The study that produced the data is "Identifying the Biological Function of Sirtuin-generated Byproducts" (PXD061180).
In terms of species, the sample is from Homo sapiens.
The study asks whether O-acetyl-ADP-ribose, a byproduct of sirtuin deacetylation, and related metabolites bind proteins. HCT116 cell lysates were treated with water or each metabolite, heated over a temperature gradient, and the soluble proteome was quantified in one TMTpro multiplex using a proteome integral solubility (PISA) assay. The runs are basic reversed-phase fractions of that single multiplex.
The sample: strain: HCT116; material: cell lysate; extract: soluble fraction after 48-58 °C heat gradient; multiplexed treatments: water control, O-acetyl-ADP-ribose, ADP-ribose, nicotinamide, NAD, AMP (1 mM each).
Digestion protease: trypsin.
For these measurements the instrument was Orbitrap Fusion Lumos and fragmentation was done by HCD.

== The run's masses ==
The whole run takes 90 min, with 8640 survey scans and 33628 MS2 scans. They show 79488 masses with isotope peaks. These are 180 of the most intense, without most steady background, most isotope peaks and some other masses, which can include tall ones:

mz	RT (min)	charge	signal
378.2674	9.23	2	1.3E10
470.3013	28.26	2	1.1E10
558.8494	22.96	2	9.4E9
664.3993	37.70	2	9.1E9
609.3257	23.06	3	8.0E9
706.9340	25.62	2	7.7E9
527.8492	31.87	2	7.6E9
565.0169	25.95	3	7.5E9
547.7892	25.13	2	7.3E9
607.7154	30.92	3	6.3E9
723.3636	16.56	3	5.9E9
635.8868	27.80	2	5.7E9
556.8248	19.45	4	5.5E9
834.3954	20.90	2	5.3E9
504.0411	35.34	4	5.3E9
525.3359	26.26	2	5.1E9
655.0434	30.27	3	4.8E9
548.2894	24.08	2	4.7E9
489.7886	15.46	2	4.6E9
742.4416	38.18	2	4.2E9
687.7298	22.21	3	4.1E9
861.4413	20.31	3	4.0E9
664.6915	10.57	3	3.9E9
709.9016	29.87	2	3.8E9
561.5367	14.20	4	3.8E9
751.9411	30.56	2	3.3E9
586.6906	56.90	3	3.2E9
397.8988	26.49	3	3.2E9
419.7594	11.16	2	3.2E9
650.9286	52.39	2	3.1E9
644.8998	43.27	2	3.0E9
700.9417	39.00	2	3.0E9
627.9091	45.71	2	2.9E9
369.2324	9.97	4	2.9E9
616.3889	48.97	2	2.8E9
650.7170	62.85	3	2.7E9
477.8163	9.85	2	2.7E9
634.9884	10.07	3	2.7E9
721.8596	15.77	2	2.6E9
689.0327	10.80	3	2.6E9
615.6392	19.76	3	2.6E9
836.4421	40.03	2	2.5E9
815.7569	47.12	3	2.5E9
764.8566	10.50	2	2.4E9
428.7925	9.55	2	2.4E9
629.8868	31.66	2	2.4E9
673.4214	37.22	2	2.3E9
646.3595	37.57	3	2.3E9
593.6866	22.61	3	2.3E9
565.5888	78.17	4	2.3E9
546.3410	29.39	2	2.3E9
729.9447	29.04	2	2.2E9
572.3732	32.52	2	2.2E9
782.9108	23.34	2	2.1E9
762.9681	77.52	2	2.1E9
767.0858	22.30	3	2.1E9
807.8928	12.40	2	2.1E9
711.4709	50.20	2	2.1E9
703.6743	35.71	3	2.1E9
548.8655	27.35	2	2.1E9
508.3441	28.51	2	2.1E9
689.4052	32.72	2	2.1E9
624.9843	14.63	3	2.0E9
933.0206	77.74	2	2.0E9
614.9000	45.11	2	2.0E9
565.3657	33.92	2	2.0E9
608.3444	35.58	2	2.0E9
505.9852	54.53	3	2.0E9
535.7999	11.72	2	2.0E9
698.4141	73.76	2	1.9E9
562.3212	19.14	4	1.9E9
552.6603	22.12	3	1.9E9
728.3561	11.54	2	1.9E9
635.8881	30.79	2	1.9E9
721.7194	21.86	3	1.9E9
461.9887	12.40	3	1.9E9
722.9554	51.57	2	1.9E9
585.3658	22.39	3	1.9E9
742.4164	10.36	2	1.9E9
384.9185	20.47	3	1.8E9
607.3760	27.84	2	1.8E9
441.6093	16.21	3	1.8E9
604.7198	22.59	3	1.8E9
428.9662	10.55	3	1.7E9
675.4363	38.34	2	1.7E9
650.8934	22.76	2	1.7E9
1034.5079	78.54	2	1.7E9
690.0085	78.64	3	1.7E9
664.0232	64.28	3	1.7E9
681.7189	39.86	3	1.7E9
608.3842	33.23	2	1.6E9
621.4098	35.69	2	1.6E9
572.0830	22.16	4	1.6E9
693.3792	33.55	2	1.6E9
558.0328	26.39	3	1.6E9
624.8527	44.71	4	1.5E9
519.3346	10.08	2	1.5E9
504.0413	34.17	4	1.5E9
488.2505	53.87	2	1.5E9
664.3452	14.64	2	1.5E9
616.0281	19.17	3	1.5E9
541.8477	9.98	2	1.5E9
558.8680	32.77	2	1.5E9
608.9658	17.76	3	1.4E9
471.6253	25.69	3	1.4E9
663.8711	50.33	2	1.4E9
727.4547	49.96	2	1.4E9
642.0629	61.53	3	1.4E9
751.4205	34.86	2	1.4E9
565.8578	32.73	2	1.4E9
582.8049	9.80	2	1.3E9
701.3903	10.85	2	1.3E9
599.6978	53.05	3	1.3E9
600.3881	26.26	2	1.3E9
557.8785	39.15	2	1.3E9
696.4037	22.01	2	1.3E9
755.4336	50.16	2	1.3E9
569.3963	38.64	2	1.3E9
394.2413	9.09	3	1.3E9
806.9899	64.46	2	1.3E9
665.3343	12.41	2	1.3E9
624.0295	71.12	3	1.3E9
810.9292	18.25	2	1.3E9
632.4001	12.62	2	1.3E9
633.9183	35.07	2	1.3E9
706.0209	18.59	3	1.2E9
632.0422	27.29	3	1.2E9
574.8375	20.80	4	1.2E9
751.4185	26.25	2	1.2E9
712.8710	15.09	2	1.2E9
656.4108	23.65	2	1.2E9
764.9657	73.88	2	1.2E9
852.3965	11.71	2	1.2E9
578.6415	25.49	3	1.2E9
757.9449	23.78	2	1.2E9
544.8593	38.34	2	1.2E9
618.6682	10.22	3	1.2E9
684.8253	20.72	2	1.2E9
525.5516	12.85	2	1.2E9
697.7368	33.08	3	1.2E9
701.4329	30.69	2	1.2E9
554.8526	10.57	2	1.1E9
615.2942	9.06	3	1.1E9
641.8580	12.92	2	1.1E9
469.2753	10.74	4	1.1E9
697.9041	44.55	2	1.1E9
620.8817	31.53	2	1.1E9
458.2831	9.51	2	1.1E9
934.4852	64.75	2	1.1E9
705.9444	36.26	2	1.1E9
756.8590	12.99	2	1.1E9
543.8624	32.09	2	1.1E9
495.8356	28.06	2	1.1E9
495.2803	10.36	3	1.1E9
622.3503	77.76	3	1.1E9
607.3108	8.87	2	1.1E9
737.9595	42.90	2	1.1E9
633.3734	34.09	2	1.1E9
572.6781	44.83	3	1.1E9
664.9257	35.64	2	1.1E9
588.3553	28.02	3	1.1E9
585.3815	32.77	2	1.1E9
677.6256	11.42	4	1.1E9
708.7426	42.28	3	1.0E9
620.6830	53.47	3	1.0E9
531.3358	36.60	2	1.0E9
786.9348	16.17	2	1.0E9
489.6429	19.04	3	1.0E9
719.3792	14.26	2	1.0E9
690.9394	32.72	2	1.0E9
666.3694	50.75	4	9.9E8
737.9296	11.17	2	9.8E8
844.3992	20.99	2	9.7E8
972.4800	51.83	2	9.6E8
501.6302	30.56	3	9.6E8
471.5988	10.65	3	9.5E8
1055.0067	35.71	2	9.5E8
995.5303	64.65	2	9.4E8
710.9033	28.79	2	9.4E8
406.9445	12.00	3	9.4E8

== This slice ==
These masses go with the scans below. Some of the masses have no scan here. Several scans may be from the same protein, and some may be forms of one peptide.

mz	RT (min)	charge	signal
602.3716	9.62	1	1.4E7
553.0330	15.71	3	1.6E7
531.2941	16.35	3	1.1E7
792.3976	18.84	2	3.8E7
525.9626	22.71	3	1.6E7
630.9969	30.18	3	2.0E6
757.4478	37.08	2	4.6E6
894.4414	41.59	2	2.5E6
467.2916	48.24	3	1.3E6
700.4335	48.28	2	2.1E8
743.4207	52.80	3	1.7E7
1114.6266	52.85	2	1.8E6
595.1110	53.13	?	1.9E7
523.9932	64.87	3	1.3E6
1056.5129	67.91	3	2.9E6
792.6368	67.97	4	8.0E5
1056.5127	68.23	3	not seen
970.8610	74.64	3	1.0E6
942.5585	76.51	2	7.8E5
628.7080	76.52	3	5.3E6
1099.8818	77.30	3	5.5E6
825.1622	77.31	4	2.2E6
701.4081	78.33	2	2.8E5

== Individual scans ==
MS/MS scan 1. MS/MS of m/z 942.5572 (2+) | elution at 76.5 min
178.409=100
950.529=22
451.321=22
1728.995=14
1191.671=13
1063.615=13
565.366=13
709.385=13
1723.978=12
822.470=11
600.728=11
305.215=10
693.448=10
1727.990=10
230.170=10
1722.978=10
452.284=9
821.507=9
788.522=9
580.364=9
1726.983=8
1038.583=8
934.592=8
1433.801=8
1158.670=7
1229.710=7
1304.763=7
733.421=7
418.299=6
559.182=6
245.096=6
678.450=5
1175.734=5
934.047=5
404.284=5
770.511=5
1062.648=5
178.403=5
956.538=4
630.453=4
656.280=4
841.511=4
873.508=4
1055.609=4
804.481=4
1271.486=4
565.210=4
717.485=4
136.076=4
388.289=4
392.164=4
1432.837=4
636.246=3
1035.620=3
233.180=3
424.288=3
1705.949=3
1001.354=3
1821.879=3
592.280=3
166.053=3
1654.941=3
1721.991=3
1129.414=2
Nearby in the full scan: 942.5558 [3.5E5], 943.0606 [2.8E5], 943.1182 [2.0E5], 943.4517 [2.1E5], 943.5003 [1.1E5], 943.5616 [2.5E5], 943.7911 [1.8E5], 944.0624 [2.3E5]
Ions assigned: cleaved tag at 305.215 | a1 at 424.288 | y1 at 451.321 | b1 at 452.284 | y2 at 580.364 | y3 at 693.448 | b3 at 709.385 | y4-NH3 at 804.481 | y4 at 821.507 | b4 at 822.470 | prec-NH3^2 at 934.047 | y5 at 934.592 | b5 at 950.529 | a6 at 1035.620 | y6 at 1062.648 | b6 at 1063.615 | y7 at 1175.734 | b7 at 1191.671 | b8 at 1304.763 | y9 at 1432.837 | b9 at 1433.801
Possible sequences: {"(+304.21)-FQELQLQLEK(+304.21)": 0.99}
Source protein: Centromere protein F (CENPF, P49454)

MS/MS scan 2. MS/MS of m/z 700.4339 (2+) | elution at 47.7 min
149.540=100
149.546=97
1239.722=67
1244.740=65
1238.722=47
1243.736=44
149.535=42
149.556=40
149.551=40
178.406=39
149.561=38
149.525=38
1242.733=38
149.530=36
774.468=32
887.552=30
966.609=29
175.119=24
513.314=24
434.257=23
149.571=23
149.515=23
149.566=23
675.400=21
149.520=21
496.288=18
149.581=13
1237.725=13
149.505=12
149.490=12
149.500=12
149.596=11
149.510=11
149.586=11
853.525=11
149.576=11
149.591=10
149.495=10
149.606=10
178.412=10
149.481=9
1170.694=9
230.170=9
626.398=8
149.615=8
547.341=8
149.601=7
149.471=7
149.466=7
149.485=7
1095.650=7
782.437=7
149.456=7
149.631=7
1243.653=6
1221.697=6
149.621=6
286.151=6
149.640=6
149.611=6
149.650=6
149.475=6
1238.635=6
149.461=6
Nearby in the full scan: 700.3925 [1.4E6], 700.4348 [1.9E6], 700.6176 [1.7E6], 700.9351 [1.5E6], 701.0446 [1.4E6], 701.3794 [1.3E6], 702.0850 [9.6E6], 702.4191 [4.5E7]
Ions assigned: y1 at 175.119 | y2-NH3 at 286.151 | b1 at 434.257 | y4-NH3 at 496.288 | y4 at 513.314 | b2 at 547.341 | y5 at 626.398 | b3 at 675.400 | b4 at 774.468 | y7 at 853.525 | b5 at 887.552 | y8 at 966.609
Possible sequences: {"(+304.21)-EIQVIPLQR": 0.99}
Source protein: Inositol monophosphatase 1 (IMPA1, P29218)

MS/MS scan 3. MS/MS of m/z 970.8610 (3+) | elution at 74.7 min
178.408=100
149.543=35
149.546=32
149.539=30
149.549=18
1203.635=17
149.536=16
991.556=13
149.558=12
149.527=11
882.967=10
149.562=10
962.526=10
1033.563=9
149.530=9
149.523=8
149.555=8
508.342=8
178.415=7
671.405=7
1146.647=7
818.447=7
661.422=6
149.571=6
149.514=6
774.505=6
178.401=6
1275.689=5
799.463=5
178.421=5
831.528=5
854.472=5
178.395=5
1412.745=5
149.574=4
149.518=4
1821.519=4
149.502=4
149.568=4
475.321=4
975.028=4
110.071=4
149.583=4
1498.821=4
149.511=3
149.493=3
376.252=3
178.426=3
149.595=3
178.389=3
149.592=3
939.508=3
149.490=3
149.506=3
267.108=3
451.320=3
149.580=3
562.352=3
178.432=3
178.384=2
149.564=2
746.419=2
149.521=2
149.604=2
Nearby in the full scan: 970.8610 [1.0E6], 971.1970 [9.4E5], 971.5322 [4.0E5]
Ions assigned: imm(H) at 110.071 | b1 at 376.252 | y1 at 451.320 | b2 at 475.321 | y2 at 508.342 | b3 at 562.352 | b4 at 661.422 | y3 at 671.405 | b5 at 774.505 | y4 at 799.463 | b13^2 at 818.447 | b6 at 831.528 | y12^2 at 854.472 | b14^2 at 882.967 | b15^2 at 939.508 | y5 at 962.526 | b16^2 at 975.028 | b7 at 991.556 | y6 at 1033.563 | y7 at 1146.647 | b9 at 1203.635 | y8 at 1275.689 | y9 at 1412.745 | b12 at 1498.821
Possible sequences: {"(+304.21)-AVSVLGC(+57.02)PDPVVHEIAYQYGK(+304.21)": 0.99}
Source protein: All trans-polyprenyl-diphosphate synthase PDSS1 (PDSS1, Q5T2R2)

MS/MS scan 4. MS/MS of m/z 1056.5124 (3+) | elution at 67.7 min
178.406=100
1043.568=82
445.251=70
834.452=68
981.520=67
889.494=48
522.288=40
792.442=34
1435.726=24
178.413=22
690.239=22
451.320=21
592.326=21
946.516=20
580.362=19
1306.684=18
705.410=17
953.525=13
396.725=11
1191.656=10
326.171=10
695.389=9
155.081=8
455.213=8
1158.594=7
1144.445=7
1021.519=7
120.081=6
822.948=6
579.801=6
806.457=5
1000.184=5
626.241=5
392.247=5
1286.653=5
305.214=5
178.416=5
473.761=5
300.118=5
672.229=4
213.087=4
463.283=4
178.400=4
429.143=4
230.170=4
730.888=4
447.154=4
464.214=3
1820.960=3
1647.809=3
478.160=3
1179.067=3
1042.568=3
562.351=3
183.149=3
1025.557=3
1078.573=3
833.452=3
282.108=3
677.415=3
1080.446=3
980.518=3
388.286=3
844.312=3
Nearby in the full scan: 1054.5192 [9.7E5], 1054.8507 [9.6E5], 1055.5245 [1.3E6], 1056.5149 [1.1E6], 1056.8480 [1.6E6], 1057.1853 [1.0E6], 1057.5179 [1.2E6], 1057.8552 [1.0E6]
Ions assigned: imm(F) at 120.081 | PG internal at 155.081 | PD internal at 213.087 | PDS-H2O internal at 282.108 | PDS internal at 300.118 | cleaved tag at 305.214 | PLD internal at 326.171 | b1 at 392.247 | y4^2 at 396.725 | y5^2 at 445.251 | PDSM(+15.99) internal at 447.154 | y1 at 451.320 | PLDE internal at 455.213 | b2 at 463.283 | PGPPD internal at 464.214 | y6^2 at 473.761 | y7^2 at 522.288 | y2-H2O at 562.351 | y8^2 at 579.801 | y2 at 580.362 | b3 at 592.326 | a4 at 677.415 | y3 at 695.389 | b4 at 705.410 | y4 at 792.442 | a5 at 806.457 | b5 at 834.452 | y5 at 889.494 | y6 at 946.516 | a6 at 953.525 | b6 at 981.520 | y7-H2O at 1025.557 | y7 at 1043.568 | b7 at 1078.573 | y8 at 1158.594 | b8 at 1191.656 | y10 at 1286.653 | b9 at 1306.684 | b10 at 1435.726 | b12 at 1647.809
Possible sequences: {"(+304.21)-SAELEFPLDEPDSM(+15.99)GADPGPPDEK(+304.21)": 0.99}
Source protein: Microprocessor complex subunit DGCR8 (DGCR8, Q8WYQ5)

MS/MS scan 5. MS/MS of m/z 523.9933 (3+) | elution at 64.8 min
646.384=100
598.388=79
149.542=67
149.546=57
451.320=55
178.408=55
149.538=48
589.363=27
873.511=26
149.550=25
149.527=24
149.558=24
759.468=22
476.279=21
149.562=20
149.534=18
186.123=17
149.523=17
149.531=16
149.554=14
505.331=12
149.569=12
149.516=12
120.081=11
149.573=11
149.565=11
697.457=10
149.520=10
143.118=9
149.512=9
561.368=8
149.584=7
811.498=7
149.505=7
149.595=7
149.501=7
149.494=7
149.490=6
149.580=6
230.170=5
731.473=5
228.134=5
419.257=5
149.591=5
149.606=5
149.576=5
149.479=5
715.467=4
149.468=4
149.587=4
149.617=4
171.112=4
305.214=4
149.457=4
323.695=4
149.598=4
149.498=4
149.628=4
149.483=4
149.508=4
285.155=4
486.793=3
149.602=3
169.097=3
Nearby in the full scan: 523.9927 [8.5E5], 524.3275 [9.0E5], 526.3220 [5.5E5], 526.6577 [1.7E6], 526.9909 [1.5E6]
Ions assigned: imm(F) at 120.081 | GLG internal at 228.134 | GIN internal at 285.155 | cleaved tag at 305.214 | b1 at 419.257 | y1 at 451.320 | b2 at 476.279 | a3 at 561.368 | b3 at 589.363 | y2 at 598.388 | b4 at 646.384 | y3 at 697.457 | a5 at 731.473 | b5 at 759.468 | y4 at 811.498 | b6 at 873.511
Possible sequences: {"(+304.21)-NGLGINVFK(+304.21)": 0.99}
Source protein: Nicotinamide phosphoribosyltransferase (NAMPT, P43490)

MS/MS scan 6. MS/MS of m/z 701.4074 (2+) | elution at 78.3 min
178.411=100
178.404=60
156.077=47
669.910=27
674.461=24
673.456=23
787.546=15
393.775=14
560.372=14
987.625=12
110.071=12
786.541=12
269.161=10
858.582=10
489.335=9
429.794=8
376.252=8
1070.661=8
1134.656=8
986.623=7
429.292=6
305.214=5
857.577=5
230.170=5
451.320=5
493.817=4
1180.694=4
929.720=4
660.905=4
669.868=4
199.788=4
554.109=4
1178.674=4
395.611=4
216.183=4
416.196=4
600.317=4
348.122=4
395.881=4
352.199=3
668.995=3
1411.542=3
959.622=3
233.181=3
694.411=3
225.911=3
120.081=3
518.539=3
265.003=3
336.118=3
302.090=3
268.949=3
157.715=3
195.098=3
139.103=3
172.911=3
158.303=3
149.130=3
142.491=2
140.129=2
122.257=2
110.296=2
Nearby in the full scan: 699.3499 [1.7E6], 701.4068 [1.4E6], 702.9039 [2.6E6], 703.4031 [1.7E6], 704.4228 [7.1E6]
Ions assigned: imm(H) at 110.071 | y1 at 156.077 | y2 at 269.161 | cleaved tag at 305.214 | AEM(+15.99) internal at 348.122 | y3-CH4SO at 352.199 | b1 at 376.252 | y3 at 416.196 | b2 at 489.335 | b3 at 560.372 | b4 at 673.456 | b5 at 786.541 | b6 at 857.577 | b7 at 986.623
Possible sequences: {"(+304.21)-AIALIAEM(+15.99)IH": 0.99}
Source protein: All trans-polyprenyl-diphosphate synthase PDSS1 (PDSS1, Q5T2R2)

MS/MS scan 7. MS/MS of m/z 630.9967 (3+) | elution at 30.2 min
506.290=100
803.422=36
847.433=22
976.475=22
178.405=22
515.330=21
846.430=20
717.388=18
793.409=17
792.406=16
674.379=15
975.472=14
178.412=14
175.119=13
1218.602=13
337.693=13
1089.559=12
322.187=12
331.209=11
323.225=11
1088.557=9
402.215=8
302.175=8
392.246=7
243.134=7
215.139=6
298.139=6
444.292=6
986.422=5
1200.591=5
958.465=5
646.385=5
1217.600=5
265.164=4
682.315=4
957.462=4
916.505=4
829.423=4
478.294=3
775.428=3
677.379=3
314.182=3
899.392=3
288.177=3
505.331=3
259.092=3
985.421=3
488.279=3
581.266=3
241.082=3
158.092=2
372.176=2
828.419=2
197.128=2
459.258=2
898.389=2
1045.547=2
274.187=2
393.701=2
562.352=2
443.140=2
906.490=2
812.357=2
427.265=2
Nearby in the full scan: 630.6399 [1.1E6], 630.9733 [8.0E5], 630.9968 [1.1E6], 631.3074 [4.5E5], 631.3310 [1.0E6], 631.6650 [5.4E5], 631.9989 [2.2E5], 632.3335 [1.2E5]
Ions assigned: y1-NH3 at 158.092 | y1 at 175.119 | EL-CO internal at 215.139 | EE-H2O internal at 241.082 | EL internal at 243.134 | EE internal at 259.092 | y2 at 274.187 | PAE internal at 298.139 | y3-NH3 at 314.182 | y3 at 331.209 | ELE internal at 372.176 | b1 at 392.246 | y4-NH3 at 427.265 | y4 at 444.292 | a2 at 478.294 | b2-H2O at 488.279 | b2 at 506.290 | y5 at 515.330 | a4 at 646.385 | b4 at 674.379 | y7 at 717.388 | a5 at 775.428 | b5 at 803.422 | y8-H2O at 828.419 | y8 at 846.430 | b6 at 916.505 | y9-H2O at 957.462 | y9 at 975.472 | b7 at 1045.547 | y10 at 1088.557 | y11 at 1217.600
Possible sequences: {"(+304.21)-SNPAELEESDALGVR": 0.99}
Source protein: Isopentenyl-diphosphate Delta-isomerase 1 (IDI1, Q13907)

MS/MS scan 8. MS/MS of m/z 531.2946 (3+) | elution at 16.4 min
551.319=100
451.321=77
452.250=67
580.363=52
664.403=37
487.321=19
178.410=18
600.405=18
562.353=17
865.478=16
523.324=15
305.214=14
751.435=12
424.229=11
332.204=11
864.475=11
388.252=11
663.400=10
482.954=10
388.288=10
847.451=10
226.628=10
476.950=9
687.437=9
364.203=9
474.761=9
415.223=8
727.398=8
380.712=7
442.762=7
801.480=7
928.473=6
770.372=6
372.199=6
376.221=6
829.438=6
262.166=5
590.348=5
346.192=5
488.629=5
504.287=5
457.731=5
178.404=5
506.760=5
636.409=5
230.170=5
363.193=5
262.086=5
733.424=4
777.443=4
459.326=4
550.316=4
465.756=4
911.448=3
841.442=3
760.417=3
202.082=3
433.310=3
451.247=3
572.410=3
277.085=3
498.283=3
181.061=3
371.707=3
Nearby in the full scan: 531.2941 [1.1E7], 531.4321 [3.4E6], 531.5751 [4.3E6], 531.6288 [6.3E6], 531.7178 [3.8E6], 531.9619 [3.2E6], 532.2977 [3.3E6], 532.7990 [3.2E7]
Ions assigned: SN internal at 202.082 | NM(+15.99) internal at 262.086 | M(+15.99)E internal at 277.085 | cleaved tag at 305.214 | y3-CH4SO^2 at 332.204 | y3^2 at 364.203 | y1-H2O at 433.310 | y1 at 451.321 | b1 at 452.250 | b2-CH4SO at 487.321 | a2 at 523.324 | b2 at 551.319 | y2-H2O at 562.353 | y2 at 580.363 | b3-CH4SO at 600.405 | a3 at 636.409 | y3-CH4SO at 663.400 | b3 at 664.403 | b4-CH4SO at 687.437 | y3 at 727.398 | b4-H2O at 733.424 | b4 at 751.435 | y4-CH4SO at 777.443 | b5-CH4SO at 801.480 | y4 at 841.442 | y5-CH4SO at 864.475 | b5 at 865.478 | y5-NH3 at 911.448 | y5 at 928.473
Possible sequences: {"(+304.21)-M(+15.99)VLSNM(+15.99)EK(+304.21)": 0.99}
Source protein: Inositol monophosphatase 1 (IMPA1, P29218)

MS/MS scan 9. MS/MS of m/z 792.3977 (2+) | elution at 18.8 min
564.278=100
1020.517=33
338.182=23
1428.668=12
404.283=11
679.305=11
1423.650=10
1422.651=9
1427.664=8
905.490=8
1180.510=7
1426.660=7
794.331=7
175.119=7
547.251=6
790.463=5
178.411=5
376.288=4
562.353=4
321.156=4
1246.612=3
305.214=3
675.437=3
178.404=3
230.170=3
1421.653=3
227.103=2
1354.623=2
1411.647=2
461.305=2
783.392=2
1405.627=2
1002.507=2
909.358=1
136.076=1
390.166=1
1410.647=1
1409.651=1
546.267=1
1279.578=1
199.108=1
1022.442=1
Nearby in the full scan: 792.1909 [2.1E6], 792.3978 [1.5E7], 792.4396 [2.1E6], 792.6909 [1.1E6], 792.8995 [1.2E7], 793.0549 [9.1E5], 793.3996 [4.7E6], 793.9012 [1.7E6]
Ions assigned: imm(Y) at 136.076 | y1 at 175.119 | PE-CO internal at 199.108 | PE internal at 227.103 | cleaved tag at 305.214 | y2-NH3 at 321.156 | y2 at 338.182 | a1 at 376.288 | PEY internal at 390.166 | b1 at 404.283 | b2 at 461.305 | y4-H2O at 546.267 | y4-NH3 at 547.251 | b3 at 562.353 | y4 at 564.278 | b4 at 675.437 | y5 at 679.305 | prec-H2O^2 at 783.392 | b5 at 790.463 | y6 at 794.331 | b6 at 905.490 | y7 at 909.358 | b7-H2O at 1002.507 | b7 at 1020.517 | y8 at 1022.442 | y10 at 1180.510 | b9 at 1246.612
Possible sequences: {"(+304.21)-VGTIDDDPEYR": 0.99}
Source protein: Regulator of nonsense transcripts 3B (UPF3B, Q9BZI7)

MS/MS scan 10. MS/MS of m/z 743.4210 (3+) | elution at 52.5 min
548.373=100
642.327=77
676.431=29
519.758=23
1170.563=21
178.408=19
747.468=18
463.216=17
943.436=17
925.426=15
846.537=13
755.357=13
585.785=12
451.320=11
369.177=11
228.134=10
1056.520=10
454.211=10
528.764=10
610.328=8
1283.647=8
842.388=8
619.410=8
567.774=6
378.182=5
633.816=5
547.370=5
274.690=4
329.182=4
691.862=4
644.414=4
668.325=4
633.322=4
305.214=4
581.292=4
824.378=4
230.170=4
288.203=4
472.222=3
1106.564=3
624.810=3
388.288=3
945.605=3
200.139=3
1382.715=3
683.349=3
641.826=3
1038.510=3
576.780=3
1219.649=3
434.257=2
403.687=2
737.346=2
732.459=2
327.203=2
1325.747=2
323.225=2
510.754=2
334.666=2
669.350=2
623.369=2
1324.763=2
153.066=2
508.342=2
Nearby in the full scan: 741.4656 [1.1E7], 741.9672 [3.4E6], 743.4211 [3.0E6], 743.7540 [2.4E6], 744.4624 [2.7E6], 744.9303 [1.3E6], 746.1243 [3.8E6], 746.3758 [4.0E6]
Ions assigned: LN-CO internal at 200.139 | LN internal at 228.134 | y2^2 at 274.690 | cleaved tag at 305.214 | NLV internal at 327.203 | TLN internal at 329.182 | b1 at 434.257 | y1 at 451.320 | y2 at 548.373 | b2 at 581.292 | y3 at 619.410 | b3 at 668.325 | y4 at 676.431 | b4-H2O at 737.346 | y5 at 747.468 | b4 at 755.357 | b5-H2O at 824.378 | b5 at 842.388 | y6 at 846.537 | b6-H2O at 925.426 | b6 at 943.436 | y7 at 945.605 | b7-H2O at 1038.510 | b7 at 1056.520 | b8-CH4SO at 1106.564 | b8 at 1170.563 | b9-CH4SO at 1219.649 | b9 at 1283.647 | b10 at 1382.715
Possible sequences: {"(+304.21)-EM(+15.99)SSSTLNLVVAGAPK(+304.21)": 0.99}
Source protein: Polyribonucleotide nucleotidyltransferase 1, mitochondrial (PNPT1, Q8TCS8)

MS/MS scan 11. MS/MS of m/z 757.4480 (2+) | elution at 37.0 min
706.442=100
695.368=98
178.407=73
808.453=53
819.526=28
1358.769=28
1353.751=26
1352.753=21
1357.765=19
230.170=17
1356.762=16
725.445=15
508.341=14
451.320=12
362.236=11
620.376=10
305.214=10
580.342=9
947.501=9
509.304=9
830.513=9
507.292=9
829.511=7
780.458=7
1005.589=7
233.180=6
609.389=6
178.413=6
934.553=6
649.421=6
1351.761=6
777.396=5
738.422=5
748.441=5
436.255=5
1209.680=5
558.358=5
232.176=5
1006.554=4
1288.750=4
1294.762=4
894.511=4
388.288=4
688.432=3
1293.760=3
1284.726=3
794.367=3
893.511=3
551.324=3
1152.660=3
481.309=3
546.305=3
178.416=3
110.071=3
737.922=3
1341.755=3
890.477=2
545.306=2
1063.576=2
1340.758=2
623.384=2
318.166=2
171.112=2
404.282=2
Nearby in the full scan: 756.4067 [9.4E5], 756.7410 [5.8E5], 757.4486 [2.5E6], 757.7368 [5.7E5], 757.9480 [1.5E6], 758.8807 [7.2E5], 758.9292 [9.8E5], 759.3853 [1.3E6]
Ions assigned: cleaved tag at 305.214 | b1 at 362.236 | y1 at 451.320 | a2 at 481.309 | y2 at 508.341 | b2 at 509.304 | b3 at 580.342 | y3 at 609.389 | y4-H2O at 688.432 | b4 at 695.368 | y4 at 706.442 | prec-H2O^2 at 748.441 | a5 at 780.458 | b5 at 808.453 | y5 at 819.526 | y6 at 934.553 | y7 at 1005.589 | b7 at 1006.554 | b8 at 1063.576 | y8 at 1152.660
Possible sequences: {"(+304.21)-GFADIPTGK(+304.21)": 0.99}
Source protein: Centromere protein F (CENPF, P49454)

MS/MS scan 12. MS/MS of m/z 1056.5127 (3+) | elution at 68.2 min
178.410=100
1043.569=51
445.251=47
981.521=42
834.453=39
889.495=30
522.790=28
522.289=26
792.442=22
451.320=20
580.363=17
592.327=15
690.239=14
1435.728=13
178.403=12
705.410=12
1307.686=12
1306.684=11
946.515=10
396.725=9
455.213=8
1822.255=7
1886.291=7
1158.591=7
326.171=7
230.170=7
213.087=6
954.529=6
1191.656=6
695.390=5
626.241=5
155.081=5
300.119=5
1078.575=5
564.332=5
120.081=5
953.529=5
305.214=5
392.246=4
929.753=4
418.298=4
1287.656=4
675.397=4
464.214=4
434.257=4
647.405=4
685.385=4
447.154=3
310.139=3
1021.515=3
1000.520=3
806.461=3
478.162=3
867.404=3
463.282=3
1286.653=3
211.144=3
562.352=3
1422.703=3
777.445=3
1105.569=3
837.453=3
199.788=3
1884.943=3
The same precursor as scan 4. Shared peaks include scan 4's y4^2, y5, y5^2, y6, y7, y7^2, y8 and y10.
Ions assigned: imm(F) at 120.081 | PG internal at 155.081 | PL internal at 211.144 | PD internal at 213.087 | PDS internal at 300.119 | cleaved tag at 305.214 | PPD internal at 310.139 | PLD internal at 326.171 | b1 at 392.246 | y4^2 at 396.725 | y5^2 at 445.251 | PDSM(+15.99) internal at 447.154 | y1 at 451.320 | PLDE internal at 455.213 | b2 at 463.282 | PGPPD internal at 464.214 | y7^2 at 522.289 | y7^2 iso1 at 522.790 | y2-H2O at 562.352 | a3 at 564.332 | y2 at 580.363 | b3 at 592.327 | y3 at 695.390 | b4 at 705.410 | y4 at 792.442 | a5 at 806.461 | b5 at 834.453 | y5 at 889.495 | y6 at 946.515 | a6 at 953.529 | b6 at 981.521 | y7 at 1043.569 | b7 at 1078.575 | y8 at 1158.591 | b8 at 1191.656 | y10 at 1286.653 | y10 iso1 at 1287.656 | b9 at 1306.684 | b9 iso1 at 1307.686 | b10 at 1435.728
Possible sequences: {"(+304.21)-SAELEFPLDEPDSM(+15.99)GADPGPPDEK(+304.21)": 0.99}
Source protein: Microprocessor complex subunit DGCR8 (DGCR8, Q8WYQ5)

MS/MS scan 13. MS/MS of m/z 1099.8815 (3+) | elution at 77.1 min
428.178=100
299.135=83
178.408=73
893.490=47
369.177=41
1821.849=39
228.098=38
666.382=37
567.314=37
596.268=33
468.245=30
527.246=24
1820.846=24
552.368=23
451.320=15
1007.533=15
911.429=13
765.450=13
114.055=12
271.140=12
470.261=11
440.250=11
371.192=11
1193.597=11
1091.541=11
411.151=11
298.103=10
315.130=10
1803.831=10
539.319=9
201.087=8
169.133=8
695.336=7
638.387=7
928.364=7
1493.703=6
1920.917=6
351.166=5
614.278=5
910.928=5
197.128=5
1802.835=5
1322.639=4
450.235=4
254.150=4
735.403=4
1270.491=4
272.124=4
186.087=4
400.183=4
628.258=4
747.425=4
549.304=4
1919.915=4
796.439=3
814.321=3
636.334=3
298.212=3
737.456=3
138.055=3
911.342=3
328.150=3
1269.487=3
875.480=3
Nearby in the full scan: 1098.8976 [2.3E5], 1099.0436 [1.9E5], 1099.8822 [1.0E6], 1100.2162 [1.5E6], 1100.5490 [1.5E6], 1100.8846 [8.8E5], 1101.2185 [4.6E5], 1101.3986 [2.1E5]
Ions assigned: b1 at 114.055 | VP-CO internal at 169.133 | NA internal at 186.087 | VP internal at 197.128 | AE internal at 201.087 | b2 at 228.098 | PVG internal at 254.150 | a3 at 271.140 | VGD internal at 272.124 | VVV internal at 298.212 | b3 at 299.135 | NAE internal at 315.130 | PTE internal at 328.150 | PVGD internal at 369.177 | VGDV internal at 371.192 | a4 at 400.183 | b4-NH3 at 411.151 | b4 at 428.178 | y1 at 451.320 | PVGDV internal at 468.245 | b5 at 527.246 | y2 at 552.368 | PVGDVV internal at 567.314 | b6-H2O at 596.268 | b6 at 614.278 | PTEGNE internal at 628.258 | b7-H2O at 695.336 | y4 at 796.439 | y5-H2O at 875.480 | y5 at 893.490 | y14^2 at 910.928 | y6 at 1007.533 | y8 at 1193.597 | y9 at 1322.639 | y11 at 1493.703 | y14-H2O at 1802.835 | y14-NH3 at 1803.831 | y14 at 1820.846 | y14 iso1 at 1821.849 | y15 at 1919.915 | y15 iso1 at 1920.917
Possible sequences: {"(+42.01)-ANAEVSVPVGDVVVVPTEGNEGENPEDTK(+304.21)": 0.99}
Source protein: Glucocorticoid modulatory element-binding protein 1 (GMEB1, Q9Y692)

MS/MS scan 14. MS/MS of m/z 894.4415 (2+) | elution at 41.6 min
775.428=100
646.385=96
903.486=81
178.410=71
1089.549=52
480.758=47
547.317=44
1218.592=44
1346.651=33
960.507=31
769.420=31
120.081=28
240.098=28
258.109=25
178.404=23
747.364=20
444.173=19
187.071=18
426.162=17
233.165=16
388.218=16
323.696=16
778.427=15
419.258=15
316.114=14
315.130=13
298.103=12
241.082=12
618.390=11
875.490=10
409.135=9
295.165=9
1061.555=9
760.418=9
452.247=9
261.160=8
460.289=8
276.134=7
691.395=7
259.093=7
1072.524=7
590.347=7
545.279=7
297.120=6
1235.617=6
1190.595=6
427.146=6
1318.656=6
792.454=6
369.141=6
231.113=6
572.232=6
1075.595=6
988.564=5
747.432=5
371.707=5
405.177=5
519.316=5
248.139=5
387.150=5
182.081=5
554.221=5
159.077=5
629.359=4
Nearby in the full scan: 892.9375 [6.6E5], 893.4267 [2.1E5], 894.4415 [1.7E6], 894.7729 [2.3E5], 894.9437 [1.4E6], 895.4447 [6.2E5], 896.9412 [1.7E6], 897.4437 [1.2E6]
Ions assigned: imm(F) at 120.081 | GE-CO internal at 159.077 | y1 at 182.081 | GE internal at 187.071 | FL-CO internal at 233.165 | EQ-H2O internal at 240.098 | EE-H2O internal at 241.082 | QF-CO internal at 248.139 | EQ internal at 258.109 | EE internal at 259.093 | FL internal at 261.160 | QF internal at 276.134 | y2 at 295.165 | EQG-H2O internal at 297.120 | GEE-H2O internal at 298.103 | EQG internal at 315.130 | GEE internal at 316.114 | EEQ-H2O internal at 369.141 | EEQ internal at 387.150 | EQF internal at 405.177 | b1 at 419.258 | EQGE internal at 444.173 | a2 at 519.316 | b2 at 547.317 | a3 at 618.390 | b3-NH3 at 629.359 | b3 at 646.385 | a4 at 747.432 | b4 at 775.428 | a5 at 875.490 | b5 at 903.486 | b6 at 960.507 | a7 at 1061.555 | b7-NH3 at 1072.524 | b7 at 1089.549 | a8 at 1190.595 | b8 at 1218.592 | a9 at 1318.656 | b9 at 1346.651
Possible sequences: {"(+304.21)-NQVEQGEEQFLY": 0.99}
Source protein: Glucocorticoid modulatory element-binding protein 1 (GMEB1, Q9Y692)

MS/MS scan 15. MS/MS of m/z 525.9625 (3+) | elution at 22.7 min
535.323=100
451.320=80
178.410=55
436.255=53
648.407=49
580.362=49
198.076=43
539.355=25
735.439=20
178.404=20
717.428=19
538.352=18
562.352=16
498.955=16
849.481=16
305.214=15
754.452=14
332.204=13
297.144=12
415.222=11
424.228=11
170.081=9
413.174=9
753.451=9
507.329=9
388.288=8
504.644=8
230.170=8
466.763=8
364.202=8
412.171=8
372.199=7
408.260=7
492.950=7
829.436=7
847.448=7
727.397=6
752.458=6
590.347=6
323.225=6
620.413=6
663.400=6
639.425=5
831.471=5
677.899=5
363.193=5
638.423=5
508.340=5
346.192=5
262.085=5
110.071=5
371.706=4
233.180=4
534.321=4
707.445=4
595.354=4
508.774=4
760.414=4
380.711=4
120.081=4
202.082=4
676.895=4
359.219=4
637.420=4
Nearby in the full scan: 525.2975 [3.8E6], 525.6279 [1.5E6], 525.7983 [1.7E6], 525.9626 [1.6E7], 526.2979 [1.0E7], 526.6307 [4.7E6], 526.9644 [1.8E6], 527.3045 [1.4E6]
Relative to scan 8, this peptide measures about 16.00 Da lighter. Shared peaks include scan 8's y1, y2, y3 and y3^2. Moved by the same mass: that scan's b1 to 436.255, b2 to 535.323, b3 to 648.407, b4 to 735.439, b5 to 849.481.
Ions assigned: SN internal at 202.082 | NM(+15.99) internal at 262.085 | cleaved tag at 305.214 | y3-CH4SO^2 at 332.204 | y3^2 at 364.202 | a1 at 408.260 | b1 at 436.255 | y1 at 451.320 | a2 at 507.329 | b2 at 535.323 | y2-H2O at 562.352 | y2 at 580.362 | a3 at 620.413 | b3 at 648.407 | y3-CH4SO at 663.400 | a4 at 707.445 | b4-H2O at 717.428 | y3 at 727.397 | b4 at 735.439 | b5-H2O at 831.471 | b5 at 849.481
Possible sequences: {"(+304.21)-MVLSNM(+15.99)EK(+304.21)": 0.99}
Source protein: Inositol monophosphatase 1 (IMPA1, P29218)

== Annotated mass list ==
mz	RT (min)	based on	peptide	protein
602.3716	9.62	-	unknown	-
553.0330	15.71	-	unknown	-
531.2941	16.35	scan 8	(+304.21)-M(+15.99)VLSNM(+15.99)EK(+304.21)	IMPA1
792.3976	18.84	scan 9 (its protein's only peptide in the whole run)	(+304.21)-VGTIDDDPEYR	UPF3B (rests on one peptide)
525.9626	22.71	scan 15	(+304.21)-MVLSNM(+15.99)EK(+304.21)	IMPA1
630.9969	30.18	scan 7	(+304.21)-SNPAELEESDALGVR	IDI1
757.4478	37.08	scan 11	(+304.21)-GFADIPTGK(+304.21)	CENPF
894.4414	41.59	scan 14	(+304.21)-NQVEQGEEQFLY	GMEB1
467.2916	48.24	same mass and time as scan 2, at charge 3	(+304.21)-EIQVIPLQR	IMPA1
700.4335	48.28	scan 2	(+304.21)-EIQVIPLQR	IMPA1
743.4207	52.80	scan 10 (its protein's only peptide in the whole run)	(+304.21)-EM(+15.99)SSSTLNLVVAGAPK(+304.21)	PNPT1 (rests on one peptide)
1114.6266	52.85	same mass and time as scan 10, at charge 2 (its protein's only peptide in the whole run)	(+304.21)-EM(+15.99)SSSTLNLVVAGAPK(+304.21)	PNPT1 (rests on one peptide)
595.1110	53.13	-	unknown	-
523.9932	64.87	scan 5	(+304.21)-NGLGINVFK(+304.21)	NAMPT
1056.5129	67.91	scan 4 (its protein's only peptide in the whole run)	(+304.21)-SAELEFPLDEPDSM(+15.99)GADPGPPDEK(+304.21)	DGCR8 (rests on one peptide)
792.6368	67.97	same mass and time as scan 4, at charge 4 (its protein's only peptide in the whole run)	(+304.21)-SAELEFPLDEPDSM(+15.99)GADPGPPDEK(+304.21)	DGCR8 (rests on one peptide)
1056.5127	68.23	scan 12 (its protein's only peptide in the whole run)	(+304.21)-SAELEFPLDEPDSM(+15.99)GADPGPPDEK(+304.21)	DGCR8 (rests on one peptide)
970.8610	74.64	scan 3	(+304.21)-AVSVLGC(+57.02)PDPVVHEIAYQYGK(+304.21)	PDSS1
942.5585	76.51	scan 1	(+304.21)-FQELQLQLEK(+304.21)	CENPF
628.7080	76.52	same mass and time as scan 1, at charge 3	(+304.21)-FQELQLQLEK(+304.21)	CENPF
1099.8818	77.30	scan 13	(+42.01)-ANAEVSVPVGDVVVVPTEGNEGENPEDTK(+304.21)	GMEB1
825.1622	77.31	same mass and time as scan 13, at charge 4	(+42.01)-ANAEVSVPVGDVVVVPTEGNEGENPEDTK(+304.21)	GMEB1
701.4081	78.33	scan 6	(+304.21)-AIALIAEM(+15.99)IH	PDSS1

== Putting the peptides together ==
- Scans 1 and 11: 2 peptides of Centromere protein F (CENPF, P49454). These scans cover residues 315-324 and 2988-2996 of its 3114 residues.
- Scans 2, 8 and 15: 2 peptides of Inositol monophosphatase 1 (IMPA1, P29218). These scans cover residues 174-181 and 265-273 of its 277 residues.
- Scans 3 and 6: 2 peptides of All trans-polyprenyl-diphosphate synthase PDSS1 (PDSS1, Q5T2R2). These scans cover residues 164-173 and 277-297 of its 415 residues.
- Scans 13 and 14: 2 peptides of Glucocorticoid modulatory element-binding protein 1 (GMEB1, Q9Y692). These scans cover residues 2-30 and 326-337 of its 573 residues.